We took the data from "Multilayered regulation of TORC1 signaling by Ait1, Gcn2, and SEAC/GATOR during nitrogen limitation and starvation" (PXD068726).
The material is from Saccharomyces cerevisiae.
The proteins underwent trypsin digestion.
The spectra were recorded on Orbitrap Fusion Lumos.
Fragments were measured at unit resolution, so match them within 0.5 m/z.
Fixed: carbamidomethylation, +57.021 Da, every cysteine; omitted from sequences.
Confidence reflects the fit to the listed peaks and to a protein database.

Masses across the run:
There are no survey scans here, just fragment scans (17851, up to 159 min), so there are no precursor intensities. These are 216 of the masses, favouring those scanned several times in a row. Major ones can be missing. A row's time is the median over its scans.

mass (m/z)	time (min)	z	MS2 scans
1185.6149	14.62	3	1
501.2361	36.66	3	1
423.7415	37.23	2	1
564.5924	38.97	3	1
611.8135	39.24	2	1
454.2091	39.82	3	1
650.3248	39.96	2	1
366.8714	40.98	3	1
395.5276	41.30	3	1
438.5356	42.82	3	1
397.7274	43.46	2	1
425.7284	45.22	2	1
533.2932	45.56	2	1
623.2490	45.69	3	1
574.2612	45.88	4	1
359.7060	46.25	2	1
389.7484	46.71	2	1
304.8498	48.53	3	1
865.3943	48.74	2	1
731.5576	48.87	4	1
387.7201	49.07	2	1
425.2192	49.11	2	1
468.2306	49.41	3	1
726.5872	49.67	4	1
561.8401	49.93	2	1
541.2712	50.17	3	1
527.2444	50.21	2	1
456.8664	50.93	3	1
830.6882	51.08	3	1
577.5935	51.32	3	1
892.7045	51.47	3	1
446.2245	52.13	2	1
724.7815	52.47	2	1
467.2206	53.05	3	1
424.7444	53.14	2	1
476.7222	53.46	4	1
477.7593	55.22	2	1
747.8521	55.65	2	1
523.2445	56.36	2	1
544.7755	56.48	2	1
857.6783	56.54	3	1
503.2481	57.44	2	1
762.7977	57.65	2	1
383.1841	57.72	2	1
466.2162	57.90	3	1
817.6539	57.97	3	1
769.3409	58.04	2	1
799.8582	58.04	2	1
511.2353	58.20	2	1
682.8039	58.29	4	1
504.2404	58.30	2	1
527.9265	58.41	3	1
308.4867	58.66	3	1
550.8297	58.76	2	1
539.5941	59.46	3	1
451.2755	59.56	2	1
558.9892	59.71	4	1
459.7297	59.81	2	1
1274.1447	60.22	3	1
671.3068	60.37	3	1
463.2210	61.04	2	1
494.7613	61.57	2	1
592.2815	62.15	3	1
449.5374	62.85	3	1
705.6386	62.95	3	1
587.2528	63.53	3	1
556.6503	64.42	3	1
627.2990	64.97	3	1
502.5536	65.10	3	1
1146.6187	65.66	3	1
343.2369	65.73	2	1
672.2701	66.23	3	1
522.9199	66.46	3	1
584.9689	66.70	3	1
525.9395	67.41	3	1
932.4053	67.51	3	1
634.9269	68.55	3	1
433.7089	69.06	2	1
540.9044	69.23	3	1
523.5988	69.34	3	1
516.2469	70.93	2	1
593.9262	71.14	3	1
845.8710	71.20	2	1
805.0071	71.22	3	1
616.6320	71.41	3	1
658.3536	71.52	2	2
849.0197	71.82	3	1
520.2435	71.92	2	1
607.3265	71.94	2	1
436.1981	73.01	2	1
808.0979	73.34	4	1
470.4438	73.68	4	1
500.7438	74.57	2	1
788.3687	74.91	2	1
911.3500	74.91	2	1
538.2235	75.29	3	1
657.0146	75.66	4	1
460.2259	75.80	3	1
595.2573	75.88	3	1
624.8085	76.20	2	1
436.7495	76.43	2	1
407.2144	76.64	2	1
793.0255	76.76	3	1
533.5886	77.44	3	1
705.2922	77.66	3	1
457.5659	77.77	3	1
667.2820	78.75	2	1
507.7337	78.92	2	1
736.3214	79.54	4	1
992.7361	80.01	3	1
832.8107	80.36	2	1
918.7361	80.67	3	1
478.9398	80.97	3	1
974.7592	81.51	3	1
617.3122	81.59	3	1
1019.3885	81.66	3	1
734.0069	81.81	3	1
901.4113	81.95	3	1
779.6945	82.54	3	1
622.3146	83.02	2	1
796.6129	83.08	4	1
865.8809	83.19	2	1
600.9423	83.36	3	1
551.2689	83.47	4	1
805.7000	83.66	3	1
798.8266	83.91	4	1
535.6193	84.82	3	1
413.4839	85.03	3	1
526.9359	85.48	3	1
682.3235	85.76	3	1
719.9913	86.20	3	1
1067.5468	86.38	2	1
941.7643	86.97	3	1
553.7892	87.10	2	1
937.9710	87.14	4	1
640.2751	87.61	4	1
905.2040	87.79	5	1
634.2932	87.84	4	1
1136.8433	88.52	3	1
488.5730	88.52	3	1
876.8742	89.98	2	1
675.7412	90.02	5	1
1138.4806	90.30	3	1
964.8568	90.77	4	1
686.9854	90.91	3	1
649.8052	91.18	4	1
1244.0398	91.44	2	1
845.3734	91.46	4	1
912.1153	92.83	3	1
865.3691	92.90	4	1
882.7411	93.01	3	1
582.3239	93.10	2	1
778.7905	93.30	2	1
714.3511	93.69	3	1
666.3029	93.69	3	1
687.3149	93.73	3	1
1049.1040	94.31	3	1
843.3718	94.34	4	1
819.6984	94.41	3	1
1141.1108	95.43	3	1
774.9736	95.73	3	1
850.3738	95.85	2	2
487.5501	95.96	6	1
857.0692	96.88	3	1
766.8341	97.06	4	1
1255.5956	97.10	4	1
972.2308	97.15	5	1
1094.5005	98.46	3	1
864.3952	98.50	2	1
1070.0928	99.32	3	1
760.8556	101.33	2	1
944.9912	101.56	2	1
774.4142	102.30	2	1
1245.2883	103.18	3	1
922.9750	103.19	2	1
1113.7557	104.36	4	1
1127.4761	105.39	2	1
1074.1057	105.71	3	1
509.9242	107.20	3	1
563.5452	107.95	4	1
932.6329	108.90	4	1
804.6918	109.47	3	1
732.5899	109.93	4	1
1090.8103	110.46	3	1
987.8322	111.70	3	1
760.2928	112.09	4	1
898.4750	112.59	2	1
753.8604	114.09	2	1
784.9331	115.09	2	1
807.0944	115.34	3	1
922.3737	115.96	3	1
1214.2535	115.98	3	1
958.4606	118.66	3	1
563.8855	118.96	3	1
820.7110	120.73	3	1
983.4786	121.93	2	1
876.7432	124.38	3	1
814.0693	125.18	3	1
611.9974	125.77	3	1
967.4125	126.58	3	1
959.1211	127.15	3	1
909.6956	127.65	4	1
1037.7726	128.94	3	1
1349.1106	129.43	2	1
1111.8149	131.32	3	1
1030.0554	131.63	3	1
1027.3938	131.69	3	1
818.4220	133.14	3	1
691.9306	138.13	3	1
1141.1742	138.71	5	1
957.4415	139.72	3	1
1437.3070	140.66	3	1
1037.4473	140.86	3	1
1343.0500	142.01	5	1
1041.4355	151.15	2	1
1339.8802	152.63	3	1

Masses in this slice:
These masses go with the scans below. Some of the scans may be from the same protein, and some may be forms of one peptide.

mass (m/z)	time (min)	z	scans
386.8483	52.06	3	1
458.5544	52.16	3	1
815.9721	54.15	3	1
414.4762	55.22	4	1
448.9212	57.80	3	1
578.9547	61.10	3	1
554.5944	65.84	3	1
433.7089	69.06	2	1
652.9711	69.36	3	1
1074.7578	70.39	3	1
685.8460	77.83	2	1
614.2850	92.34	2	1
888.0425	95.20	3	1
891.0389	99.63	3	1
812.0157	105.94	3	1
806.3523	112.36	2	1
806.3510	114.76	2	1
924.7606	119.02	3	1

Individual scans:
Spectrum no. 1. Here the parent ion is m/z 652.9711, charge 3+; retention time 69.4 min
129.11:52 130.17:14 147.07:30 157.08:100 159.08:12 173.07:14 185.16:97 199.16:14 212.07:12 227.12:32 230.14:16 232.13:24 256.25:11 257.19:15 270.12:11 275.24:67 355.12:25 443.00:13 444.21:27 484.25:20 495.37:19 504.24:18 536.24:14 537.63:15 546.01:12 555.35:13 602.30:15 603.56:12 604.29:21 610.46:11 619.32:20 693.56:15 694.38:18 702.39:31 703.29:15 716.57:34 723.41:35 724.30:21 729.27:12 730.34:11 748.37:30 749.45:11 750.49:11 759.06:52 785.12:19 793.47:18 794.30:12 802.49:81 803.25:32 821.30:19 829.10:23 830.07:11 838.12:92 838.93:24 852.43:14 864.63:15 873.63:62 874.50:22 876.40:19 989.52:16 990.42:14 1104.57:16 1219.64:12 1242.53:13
Best candidate: IAASLS(+79.97)DDDLKEDNDKK [80%]; else IAAS(+79.97)LSDDDLKEDNDKK [15%]
The doubt is over which residue is modified.
Annotated peaks for the first candidate: 147.07 is y1 +K, 275.24 is y2 +K, 504.24 is y4 +ND, 619.32 is y5 +D, 748.37 is y6 +E, 876.40 is y7 +K, 989.52 is y8 +L, 495.37 is y8^2, 1104.57 is y9 +D, 1219.64 is y10 +D, 610.46 is y10^2, 185.16 is b2 +IA, 256.25 is b3 +A, 129.11 is y1-18, 257.19 is y2-18, 602.30 is y5-17, 702.39 is y12-98^2, 759.06 is y13-98^2, 802.49 is y14-98^2, 838.12 is y15-98^2, 873.63 is y16-98^2, 157.08 is a2, 749.45 is y6+i

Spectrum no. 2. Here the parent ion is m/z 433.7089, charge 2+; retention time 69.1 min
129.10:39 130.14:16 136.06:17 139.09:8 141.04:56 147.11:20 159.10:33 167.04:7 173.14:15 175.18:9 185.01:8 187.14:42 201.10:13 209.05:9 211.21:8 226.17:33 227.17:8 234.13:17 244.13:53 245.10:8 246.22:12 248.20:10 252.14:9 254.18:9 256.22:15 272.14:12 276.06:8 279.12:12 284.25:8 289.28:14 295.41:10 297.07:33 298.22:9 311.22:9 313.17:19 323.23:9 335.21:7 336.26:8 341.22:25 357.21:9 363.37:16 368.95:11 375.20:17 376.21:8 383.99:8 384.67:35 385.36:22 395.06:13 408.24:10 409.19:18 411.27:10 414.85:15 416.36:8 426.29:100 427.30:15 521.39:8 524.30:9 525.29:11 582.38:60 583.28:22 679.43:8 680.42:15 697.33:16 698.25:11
Best candidate: ADGVLS(+79.97)PK [99%]
Annotated peaks: 147.11 is y1 +K, 411.27 is y3 +S(+79.97)P, 524.30 is y4 +L, 680.42 is y6 +GV, 187.14 is b2 +AD, 129.10 is y1-18, 313.17 is y3-98, 426.29 is y4-98, 582.38 is y6-98, 697.33 is y7-98, 159.10 is a2, 226.17 is y2-18 or b3-18, 244.13 is y2 or b3, 525.29 is b6-98 or y5-98, 384.67 is precursor-98^2, 427.30 is y4-98+i, 583.28 is y6-98+i

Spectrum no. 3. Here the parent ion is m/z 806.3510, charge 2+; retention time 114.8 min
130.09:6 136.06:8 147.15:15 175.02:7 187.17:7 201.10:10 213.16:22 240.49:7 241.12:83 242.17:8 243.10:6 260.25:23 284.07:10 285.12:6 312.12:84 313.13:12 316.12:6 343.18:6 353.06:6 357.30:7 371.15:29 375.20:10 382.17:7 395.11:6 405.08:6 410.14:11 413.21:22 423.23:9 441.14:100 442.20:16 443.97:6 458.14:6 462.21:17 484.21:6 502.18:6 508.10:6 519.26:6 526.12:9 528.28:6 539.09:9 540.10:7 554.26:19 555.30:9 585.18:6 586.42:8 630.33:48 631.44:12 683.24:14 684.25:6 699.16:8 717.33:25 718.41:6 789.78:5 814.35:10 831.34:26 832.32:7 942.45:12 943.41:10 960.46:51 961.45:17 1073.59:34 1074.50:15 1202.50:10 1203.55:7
Best candidate: (+42.01)-T(+79.97)DAEIENSPASDLK [99%]
Annotated peaks: 147.15 is y1 +K, 260.25 is y2 +L, 375.20 is y3 +D, 462.21 is y4 +S, 630.33 is y6 +PA, 717.33 is y7 +S, 831.34 is y8 +N, 960.46 is y9 +E, 1073.59 is y10 +I, 1202.50 is y11 +E, 410.14 is b3 +(+42.01)-T(+79.97)DA, 539.09 is b4 +E, 130.09 is y1-17, 357.30 is y3-18, 814.35 is y8-17, 942.45 is y9-18, 528.28 is y10-18^2, 241.12 is b2-98, 312.12 is b3-98, 441.14 is b4-98, 554.26 is b5-98, 683.24 is b6-98, 382.17 is a3, 442.20 is b4-98+i, 555.30 is b5-98+i, 631.44 is y6+i, 684.25 is b6-98+i, 718.41 is y7+i, 832.32 is y8+i, 961.45 is y9+i, 1074.50 is y10+i, 1203.55 is y11+i

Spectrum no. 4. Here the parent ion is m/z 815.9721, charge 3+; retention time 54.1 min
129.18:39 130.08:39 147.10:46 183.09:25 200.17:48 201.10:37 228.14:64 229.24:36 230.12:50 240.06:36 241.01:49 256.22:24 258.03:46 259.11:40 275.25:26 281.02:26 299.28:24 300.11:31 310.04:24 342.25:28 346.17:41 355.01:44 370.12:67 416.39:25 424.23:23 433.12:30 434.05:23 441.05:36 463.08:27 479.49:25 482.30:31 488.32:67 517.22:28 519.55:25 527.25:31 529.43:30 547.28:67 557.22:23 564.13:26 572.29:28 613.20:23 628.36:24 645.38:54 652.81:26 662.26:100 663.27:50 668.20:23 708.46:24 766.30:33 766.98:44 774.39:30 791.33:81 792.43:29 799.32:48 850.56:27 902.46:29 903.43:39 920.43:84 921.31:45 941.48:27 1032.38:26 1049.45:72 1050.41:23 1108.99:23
Best candidate: INNDNNDDT(+79.97)DGEEEEDNSAQK [99%]
Annotated peaks: 147.10 is y1 +K, 275.25 is y2 +Q, 346.17 is y3 +A, 433.12 is y4 +S, 547.28 is y5 +N, 662.26 is y6 +D, 791.33 is y7 +E, 920.43 is y8 +E, 1049.45 is y9 +E, 766.30 is y13^2, 228.14 is b2 +IN, 342.25 is b3 +N, 902.46 is y8-18, 1032.38 is y9-17, 557.22 is b10-98^2, 941.48 is b16-18^2, 200.17 is a2, 663.27 is y6+i, 792.43 is y7+i, 921.31 is y8+i, 1050.41 is y9+i

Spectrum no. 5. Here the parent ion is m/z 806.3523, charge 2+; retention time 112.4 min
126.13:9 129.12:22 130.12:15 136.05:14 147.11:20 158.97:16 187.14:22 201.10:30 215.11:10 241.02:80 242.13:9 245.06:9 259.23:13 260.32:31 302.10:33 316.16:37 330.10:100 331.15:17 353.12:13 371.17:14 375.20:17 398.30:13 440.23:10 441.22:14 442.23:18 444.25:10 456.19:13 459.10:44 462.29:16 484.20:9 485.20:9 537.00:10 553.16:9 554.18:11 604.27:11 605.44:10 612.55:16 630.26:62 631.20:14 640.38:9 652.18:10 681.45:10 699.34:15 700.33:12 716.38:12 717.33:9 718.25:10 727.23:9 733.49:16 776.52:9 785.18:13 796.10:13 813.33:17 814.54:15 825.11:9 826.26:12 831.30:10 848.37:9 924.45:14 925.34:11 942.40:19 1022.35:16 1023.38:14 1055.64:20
Same precursor as scan 3, but 2 min earlier. A modification may sit on another residue here, which would move the fragments between the two sites. Shared peaks include scan 3's y1, y2, y3, y4 and y6.
Best candidate: (+42.01)-TDAEIENS(+79.97)PASDLK [99%]
Annotated peaks: 147.11 is y1 +K, 260.32 is y2 +L, 375.20 is y3 +D, 462.29 is y4 +S, 630.26 is y6 +PA, 456.19 is y8^2 +NS(+79.97), 330.10 is b3 +(+42.01)-TDA, 459.10 is b4 +E, 129.12 is y1-18, 444.25 is y4-18, 699.34 is y7-98, 813.33 is y8-98, 942.40 is y9-98, 241.02 is b2-18, 441.22 is b4-18, 554.18 is b5-18, 302.10 is a3, 631.20 is y6+i

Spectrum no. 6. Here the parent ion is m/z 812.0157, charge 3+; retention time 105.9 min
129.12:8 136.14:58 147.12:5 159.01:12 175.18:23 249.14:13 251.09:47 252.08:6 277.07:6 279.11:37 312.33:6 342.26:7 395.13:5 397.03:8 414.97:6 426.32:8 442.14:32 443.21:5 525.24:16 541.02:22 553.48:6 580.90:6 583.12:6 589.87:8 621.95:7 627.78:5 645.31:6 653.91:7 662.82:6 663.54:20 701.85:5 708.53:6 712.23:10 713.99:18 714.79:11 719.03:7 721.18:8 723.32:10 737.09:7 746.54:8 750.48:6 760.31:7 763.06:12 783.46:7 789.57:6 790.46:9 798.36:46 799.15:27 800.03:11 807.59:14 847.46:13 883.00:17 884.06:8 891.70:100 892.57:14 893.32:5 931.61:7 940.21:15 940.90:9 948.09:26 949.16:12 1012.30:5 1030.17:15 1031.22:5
Best candidate: DYYLWGVDEDSQRS(+79.97)DVNHR [60%]; else DYYLWGVDEDS(+79.97)QRSDVNHR [35%]
The doubt is over which residue is modified.
Annotated peaks for the first candidate: 175.18 is y1 +R, 312.33 is y2 +H, 426.32 is y3 +N, 525.24 is y4 +V, 589.87 is y9^2, 712.23 is y11^2 +ED, 847.46 is y14^2 +GVD, 940.21 is y15^2 +W, 279.11 is b2 +DY, 442.14 is b3 +Y, 798.36 is b6 +LWG, 541.02 is y9-98^2, 580.90 is y9-18^2, 662.82 is y11-98^2, 760.31 is y12-18^2, 891.70 is y15-98^2, 948.09 is y16-98^2, 723.32 is b5-18, 251.09 is a2, 136.14 is Imm-Y, 159.01 is Imm-W, 443.21 is b3+i

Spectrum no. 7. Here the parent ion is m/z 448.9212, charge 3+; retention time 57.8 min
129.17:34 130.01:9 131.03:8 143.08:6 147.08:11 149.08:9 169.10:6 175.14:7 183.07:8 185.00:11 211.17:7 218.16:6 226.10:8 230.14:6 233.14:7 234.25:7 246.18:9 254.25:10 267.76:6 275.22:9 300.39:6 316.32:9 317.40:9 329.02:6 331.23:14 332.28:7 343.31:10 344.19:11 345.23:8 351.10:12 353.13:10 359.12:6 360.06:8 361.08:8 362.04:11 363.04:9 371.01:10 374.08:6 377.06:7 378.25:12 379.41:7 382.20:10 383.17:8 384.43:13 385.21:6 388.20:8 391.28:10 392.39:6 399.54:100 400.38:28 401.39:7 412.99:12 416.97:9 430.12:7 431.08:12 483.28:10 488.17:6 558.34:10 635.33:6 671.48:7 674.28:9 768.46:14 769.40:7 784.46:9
Best candidate: GTIVATKVDEPSK [99%]
Annotated peaks: 147.08 is y1 +K, 234.25 is y2 +S, 331.23 is y3 +P, 674.28 is y6 +VDE, 371.01 is b4, 671.48 is b7 +ATK, 129.17 is y1-18

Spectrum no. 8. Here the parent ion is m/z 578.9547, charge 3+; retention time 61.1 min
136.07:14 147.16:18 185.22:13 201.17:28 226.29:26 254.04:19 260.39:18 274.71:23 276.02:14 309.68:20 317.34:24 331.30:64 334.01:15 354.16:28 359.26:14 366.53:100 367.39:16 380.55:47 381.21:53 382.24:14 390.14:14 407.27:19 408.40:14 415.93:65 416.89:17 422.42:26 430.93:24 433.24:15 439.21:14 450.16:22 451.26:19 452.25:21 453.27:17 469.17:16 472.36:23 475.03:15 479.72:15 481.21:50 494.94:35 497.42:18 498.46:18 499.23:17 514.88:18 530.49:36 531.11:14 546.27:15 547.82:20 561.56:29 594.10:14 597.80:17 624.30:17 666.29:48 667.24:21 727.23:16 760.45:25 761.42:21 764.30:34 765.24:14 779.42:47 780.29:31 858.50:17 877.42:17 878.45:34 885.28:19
Best candidate: RKS(+79.97)PPLVISES(+79.97)PHK [95%]
Annotated peaks: 147.16 is y1 +K, 381.21 is y3 +PH, 764.30 is y6 +SES(+79.97), 877.42 is y7 +I, 439.21 is y7^2, 452.25 is b3 +RKS(+79.97), 858.50 is b7, 450.16 is y4-98, 666.29 is y6-98, 354.16 is b3-98, 760.45 is b7-98, 481.21 is b9-98^2, 274.71 is b5-98^2 or y4^2, 331.30 is b6-98^2 or y9-98^3, 380.55 is b6^2 or b7-98^2, 594.10 is y10^2 or b10^2, 382.24 is y3+i, 667.24 is y6-98+i, 765.24 is y6+i

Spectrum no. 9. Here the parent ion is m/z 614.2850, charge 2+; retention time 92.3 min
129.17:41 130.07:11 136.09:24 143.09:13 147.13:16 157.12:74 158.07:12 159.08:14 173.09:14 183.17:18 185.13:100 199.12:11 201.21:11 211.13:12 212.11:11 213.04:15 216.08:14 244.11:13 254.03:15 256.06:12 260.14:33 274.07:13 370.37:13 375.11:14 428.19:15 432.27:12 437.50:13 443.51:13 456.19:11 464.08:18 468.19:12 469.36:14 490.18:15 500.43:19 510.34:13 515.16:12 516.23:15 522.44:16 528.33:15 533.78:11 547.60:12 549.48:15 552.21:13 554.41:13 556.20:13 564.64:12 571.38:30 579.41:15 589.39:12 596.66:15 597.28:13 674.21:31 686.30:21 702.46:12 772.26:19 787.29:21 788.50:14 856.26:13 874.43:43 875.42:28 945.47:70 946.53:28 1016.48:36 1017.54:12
Best candidate: IAASLS(+79.97)DDDLK [99%]
Annotated peaks: 147.13 is y1 +K, 260.14 is y2 +L, 375.11 is y3 +D, 490.18 is y4 +D, 772.26 is y6 +S(+79.97)D, 522.44 is y9^2 +ASL, 185.13 is b2 +IA, 256.06 is b3 +A, 456.19 is b5 +SL, 129.17 is y1-18, 674.21 is y6-98, 787.29 is y7-98, 874.43 is y8-98, 945.47 is y9-98, 1016.48 is y10-98, 157.12 is a2, 875.42 is y8-98+i, 946.53 is y9-98+i, 1017.54 is y10-98+i

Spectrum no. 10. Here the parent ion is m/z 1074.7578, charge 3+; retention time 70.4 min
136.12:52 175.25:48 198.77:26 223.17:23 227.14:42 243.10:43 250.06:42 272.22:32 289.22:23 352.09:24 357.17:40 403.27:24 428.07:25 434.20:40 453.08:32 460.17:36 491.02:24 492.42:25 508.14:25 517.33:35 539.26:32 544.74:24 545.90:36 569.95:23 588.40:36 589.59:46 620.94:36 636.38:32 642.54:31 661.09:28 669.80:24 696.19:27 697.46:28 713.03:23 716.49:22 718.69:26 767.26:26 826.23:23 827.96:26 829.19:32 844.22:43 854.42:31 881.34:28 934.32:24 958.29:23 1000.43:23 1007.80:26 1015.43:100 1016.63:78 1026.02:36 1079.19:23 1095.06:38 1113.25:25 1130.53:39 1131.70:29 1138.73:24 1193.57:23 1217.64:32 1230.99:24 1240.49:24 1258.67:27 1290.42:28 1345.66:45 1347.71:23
Best candidate: no peptide assigned

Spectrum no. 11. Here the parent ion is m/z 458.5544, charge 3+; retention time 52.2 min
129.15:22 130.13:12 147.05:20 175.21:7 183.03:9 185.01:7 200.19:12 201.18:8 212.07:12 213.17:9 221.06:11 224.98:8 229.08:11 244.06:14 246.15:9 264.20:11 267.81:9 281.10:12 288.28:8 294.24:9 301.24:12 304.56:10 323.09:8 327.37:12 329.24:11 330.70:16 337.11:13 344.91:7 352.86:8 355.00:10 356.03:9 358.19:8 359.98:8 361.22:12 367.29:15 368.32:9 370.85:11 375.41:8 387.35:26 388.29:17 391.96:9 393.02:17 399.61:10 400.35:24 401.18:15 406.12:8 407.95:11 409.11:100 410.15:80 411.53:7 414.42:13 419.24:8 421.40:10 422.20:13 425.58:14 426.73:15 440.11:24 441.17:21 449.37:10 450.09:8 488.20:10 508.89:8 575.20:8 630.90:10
Best candidate: no reliable match

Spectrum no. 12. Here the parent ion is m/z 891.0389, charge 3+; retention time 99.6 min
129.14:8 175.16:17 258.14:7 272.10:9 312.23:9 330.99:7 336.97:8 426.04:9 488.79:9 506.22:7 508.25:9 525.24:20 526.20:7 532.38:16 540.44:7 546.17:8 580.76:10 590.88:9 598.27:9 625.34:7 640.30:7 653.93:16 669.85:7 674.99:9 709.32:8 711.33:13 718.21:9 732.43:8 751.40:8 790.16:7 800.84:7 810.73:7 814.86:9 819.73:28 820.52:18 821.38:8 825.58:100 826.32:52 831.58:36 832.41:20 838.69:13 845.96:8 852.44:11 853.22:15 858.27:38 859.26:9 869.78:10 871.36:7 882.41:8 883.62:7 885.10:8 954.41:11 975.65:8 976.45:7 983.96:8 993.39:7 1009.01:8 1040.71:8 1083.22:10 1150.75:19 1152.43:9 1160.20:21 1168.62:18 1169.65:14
Best candidate: RDYYLWGVDEDS(+79.97)QRS(+79.97)DVNHR selected as M+1 [99%]
Annotated peaks: 175.16 is y1 +R, 312.23 is y2 +H, 525.24 is y4 +VN, 640.30 is y5 +D, 546.17 is y8^2 +QRS(+79.97), 653.93 is y15^3, 272.10 is b2 +RD, 598.27 is b4 +YY, 711.33 is b5 +L, 954.41 is b7 +WG, 1168.62 is b9 +VD, 508.25 is y4-17, 709.32 is y6-98, 993.39 is y8-98, 580.76 is y9-98^2, 129.14 is a1, 838.69 is y19^3 or y14-98^2, 858.27 is precursor-98^3, 526.20 is y4+i, 1169.65 is b9+i

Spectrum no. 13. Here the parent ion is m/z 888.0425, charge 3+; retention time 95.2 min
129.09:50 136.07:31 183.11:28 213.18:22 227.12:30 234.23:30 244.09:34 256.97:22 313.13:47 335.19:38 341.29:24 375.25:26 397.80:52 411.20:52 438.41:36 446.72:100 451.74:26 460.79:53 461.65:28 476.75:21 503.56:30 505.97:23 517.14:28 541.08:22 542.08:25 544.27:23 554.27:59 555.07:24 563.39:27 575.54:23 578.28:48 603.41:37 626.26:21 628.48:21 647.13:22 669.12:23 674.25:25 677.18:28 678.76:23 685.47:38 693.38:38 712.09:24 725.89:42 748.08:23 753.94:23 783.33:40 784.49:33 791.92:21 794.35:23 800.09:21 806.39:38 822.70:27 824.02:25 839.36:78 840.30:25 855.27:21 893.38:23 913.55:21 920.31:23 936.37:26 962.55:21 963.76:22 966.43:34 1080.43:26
Best candidate: SRS(+79.97)PFQHIGDMNMNCIDNETSK selected as M+1 [90%]; else SRS(+79.97)PFQHIGDMN(+0.98)MNCIDNETSK [5%]
Either deamidation, or the instrument picked a heavier isotope.
Annotated peaks for the first candidate: 234.23 is y2 +SK, 335.19 is y3 +T, 578.28 is y5 +NE, 693.38 is y6 +D, 806.39 is y7 +I, 966.43 is y8 +C, 1080.43 is y9 +N, 244.09 is b2 +SR, 411.20 is b3 +S(+79.97), 783.33 is b6 +PFQ, 920.31 is b7 +H, 460.79 is b7^2, 517.14 is b8^2 +I, 603.41 is b10^2 +GD, 669.12 is b11^2 +M, 725.89 is b12^2 +N, 129.09 is y1-18, 227.12 is b2-17, 313.13 is b3-98, 554.27 is b10-98^2, 936.37 is b16-98^2, 839.36 is b21^3 or b14-18^2, 855.27 is precursor-98^3

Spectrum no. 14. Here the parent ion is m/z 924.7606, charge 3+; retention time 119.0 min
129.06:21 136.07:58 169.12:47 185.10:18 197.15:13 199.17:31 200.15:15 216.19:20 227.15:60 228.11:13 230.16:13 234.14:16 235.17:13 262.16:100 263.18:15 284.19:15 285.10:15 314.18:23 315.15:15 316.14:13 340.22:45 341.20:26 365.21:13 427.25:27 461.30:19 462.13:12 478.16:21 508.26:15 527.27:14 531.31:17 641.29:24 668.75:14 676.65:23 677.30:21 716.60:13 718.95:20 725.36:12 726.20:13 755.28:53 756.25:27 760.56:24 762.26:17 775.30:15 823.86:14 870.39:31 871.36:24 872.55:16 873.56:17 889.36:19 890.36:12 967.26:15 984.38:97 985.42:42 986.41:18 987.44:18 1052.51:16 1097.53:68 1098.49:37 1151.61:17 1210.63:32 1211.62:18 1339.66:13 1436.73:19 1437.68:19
Best candidate: SKS(+79.97)FVGTAEYVSPELLNDNYTDSR [90%]; else SKSFVGT(+79.97)AEYVSPELLNDNYTDSR [5%]
The doubt is over which residue is modified.
Annotated peaks for the first candidate: 262.16 is y2 +SR, 478.16 is y4 +TD, 641.29 is y5 +Y, 755.28 is y6 +N, 870.39 is y7 +D, 984.38 is y8 +N, 1097.53 is y9 +L, 1210.63 is y10 +L, 1339.66 is y11 +E, 1436.73 is y12 +P, 718.95 is y12^2, 762.26 is y13^2 +S, 216.19 is b2 +SK, 987.44 is b9, 668.75 is b12^2 +YVS, 461.30 is y4-17, 199.17 is b2-17, 285.10 is b3-98, 365.21 is b3-18, 531.31 is b5-98, 889.36 is b9-98, 1052.51 is b10-98, 1151.61 is b11-98, 136.07 is Imm-Y, 756.25 is y6+i, 890.36 is b9-98+i, 985.42 is y8+i, 1098.49 is y9+i, 1211.62 is y10+i, 1437.68 is y12+i

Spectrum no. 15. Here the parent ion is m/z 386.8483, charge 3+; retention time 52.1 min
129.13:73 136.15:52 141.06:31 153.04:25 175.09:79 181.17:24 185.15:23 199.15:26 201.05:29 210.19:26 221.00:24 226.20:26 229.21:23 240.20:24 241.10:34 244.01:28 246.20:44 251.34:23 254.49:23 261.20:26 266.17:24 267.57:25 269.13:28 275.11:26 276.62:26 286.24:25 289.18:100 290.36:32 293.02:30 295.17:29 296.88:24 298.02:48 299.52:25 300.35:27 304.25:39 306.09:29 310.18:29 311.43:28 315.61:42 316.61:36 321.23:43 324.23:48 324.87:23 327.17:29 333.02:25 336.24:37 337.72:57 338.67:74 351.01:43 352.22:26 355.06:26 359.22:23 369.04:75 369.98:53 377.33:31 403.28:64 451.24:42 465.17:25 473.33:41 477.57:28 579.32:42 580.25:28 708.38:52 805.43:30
Best candidate: AT(+79.97)TPEKFER [60%]; else ATT(+79.97)PEKFER [35%]
The doubt is over which residue is modified.
Annotated peaks for the first candidate: 175.09 is y1 +R, 304.25 is y2 +E, 451.24 is y3 +F, 579.32 is y4 +K, 708.38 is y5 +E, 805.43 is y6 +P, 403.28 is y6^2, 226.20 is b4^2 or y3^2, 355.06 is y5^2 or b6^2

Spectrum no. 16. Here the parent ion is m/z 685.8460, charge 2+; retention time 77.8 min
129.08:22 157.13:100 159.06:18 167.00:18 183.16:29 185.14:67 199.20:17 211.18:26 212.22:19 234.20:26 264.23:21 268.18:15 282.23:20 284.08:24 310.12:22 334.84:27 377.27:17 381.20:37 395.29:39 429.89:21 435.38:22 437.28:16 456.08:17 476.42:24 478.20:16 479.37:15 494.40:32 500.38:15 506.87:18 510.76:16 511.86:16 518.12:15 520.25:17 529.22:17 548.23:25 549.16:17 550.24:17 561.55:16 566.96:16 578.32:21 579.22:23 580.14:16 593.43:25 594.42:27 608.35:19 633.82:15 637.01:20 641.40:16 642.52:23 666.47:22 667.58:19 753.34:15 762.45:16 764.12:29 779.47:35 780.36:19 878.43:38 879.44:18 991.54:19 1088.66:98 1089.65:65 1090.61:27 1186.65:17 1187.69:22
Compared with scan 8, this peptide measures about 364.16 Da lighter. Shared peaks include that scan's y3 and y6. Shifted by that mass: scan 8's b7 to 494.40 (b5 here).
Best candidate: SPPLVISES(+79.97)PHK [98%]
Annotated peaks: 284.08 is y2 +HK, 381.20 is y3 +P, 548.23 is y4 +S(+79.97), 764.12 is y6 +SE, 1186.65 is y10, 642.52 is y11^2 +P, 185.14 is b2 +SP, 282.23 is b3 +P, 395.29 is b4 +L, 494.40 is b5 +V, 129.08 is y1-18, 579.22 is y5-98, 779.47 is y7-98, 878.43 is y8-98, 991.54 is y9-98, 1088.66 is y10-98, 167.00 is b2-18, 264.23 is b3-18, 377.27 is b4-18, 476.42 is b5-18, 157.13 is a2, 666.47 is y6-98 or a7, 637.01 is precursor-98^2, 780.36 is y7-98+i, 879.44 is y8-98+i

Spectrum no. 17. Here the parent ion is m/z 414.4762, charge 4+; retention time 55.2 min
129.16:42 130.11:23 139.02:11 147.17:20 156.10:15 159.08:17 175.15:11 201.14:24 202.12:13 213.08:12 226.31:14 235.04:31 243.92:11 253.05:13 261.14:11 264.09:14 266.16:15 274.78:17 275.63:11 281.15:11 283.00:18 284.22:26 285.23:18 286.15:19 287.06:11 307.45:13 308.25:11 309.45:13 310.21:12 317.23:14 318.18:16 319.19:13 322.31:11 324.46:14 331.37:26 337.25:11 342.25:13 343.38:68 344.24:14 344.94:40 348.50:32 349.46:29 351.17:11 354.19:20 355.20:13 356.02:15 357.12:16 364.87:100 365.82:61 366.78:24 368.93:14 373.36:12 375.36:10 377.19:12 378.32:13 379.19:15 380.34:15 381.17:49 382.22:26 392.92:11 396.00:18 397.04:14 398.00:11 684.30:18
Against scan 8, the neutral mass is about 79.97 Da lighter. Recurring here: scan 8's y1 and y3. Moved by the same mass: scan 8's y6 to 684.30.
Best candidate: RKS(+79.97)PPLVISESPHK [90%]; else RKSPPLVISES(+79.97)PHK [5%]
The doubt is over which residue is modified.
Annotated peaks for the first candidate: 147.17 is y1 +K, 284.22 is y2 +H, 381.17 is y3 +P, 684.30 is y6 +SES, 129.16 is a1 or y1-18

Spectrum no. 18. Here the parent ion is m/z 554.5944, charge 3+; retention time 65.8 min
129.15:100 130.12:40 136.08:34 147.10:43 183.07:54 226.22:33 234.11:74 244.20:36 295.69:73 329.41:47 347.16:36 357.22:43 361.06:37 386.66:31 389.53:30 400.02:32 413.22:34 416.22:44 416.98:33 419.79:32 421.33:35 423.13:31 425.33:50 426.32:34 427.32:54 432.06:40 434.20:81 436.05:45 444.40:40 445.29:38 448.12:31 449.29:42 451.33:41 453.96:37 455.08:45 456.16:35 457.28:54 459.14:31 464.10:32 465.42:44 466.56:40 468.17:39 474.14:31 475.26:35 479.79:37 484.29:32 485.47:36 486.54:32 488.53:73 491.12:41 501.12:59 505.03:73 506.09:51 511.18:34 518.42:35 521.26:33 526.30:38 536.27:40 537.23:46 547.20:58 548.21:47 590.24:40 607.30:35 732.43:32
Best candidate: S(+79.97)YKNDQNGQLSLSK [98%]
Annotated peaks: 147.10 is y1 +K, 234.11 is y2 +S, 347.16 is y3 +L, 434.20 is y4 +S, 547.20 is y5 +L, 732.43 is y7 +GQ, 459.14 is b3 +S(+79.97)YK, 136.08 is Imm-Y

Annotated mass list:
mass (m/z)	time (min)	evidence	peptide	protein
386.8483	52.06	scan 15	AT(+79.97)TPEKFER (site uncertain)	CAF120
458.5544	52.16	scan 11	unlabelled	-
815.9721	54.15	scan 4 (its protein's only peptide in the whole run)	INNDNNDDT(+79.97)DGEEEEDNSAQK	CDC45 (rests on one peptide)
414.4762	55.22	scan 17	RKS(+79.97)PPLVISESPHK (site uncertain)	CAF120
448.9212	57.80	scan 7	GTIVATKVDEPSK	PSA1
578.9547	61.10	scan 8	RKS(+79.97)PPLVISES(+79.97)PHK	CAF120
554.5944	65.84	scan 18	S(+79.97)YKNDQNGQLSLSK	MKS1
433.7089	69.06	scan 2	ADGVLS(+79.97)PK	CAF120
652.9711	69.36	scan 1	IAASLS(+79.97)DDDLKEDNDKK (site uncertain)	KCC4
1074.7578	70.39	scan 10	unlabelled	-
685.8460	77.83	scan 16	SPPLVISES(+79.97)PHK	CAF120
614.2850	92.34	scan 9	IAASLS(+79.97)DDDLK	KCC4
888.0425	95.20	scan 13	SRS(+79.97)PFQHIGDMNMNCIDNETSK selected as M+1	MKS1
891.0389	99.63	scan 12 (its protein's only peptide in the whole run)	RDYYLWGVDEDS(+79.97)QRS(+79.97)DVNHR selected as M+1	MEP1 (rests on one peptide)
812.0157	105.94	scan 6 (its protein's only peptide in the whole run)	DYYLWGVDEDSQRS(+79.97)DVNHR (site uncertain)	MEP1 (rests on one peptide)
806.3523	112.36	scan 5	(+42.01)-TDAEIENS(+79.97)PASDLK	MAP2
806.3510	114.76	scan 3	(+42.01)-T(+79.97)DAEIENSPASDLK	MAP2
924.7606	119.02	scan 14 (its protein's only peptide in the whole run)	SKS(+79.97)FVGTAEYVSPELLNDNYTDSR (site uncertain)	PKH1 (rests on one peptide)

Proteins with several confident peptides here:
- Scans 1 and 9: 2 peptides of Probable serine/threonine-protein kinase KCC4 (KCC4, P25389). These scans cover residues 889-905 of its 1037 residues.
- Scans 2, 8, 15, 16 and 17: 4 peptides of CCR4-NOT transcriptional complex subunit CAF120 (CAF120, P53836). These scans cover residues 458-465, 508-521 and 575-583 of its 1060 residues.
- Scans 6 and 12: 2 peptides of Ammonium transporter MEP1 (MEP1, P40260). These scans cover residues 431-450 of its 492 residues.
- Scans 13 and 18: 2 peptides of Negative regulator of RAS-cAMP pathway (MKS1, P34072). These scans cover residues 215-236 and 264-277 of its 584 residues.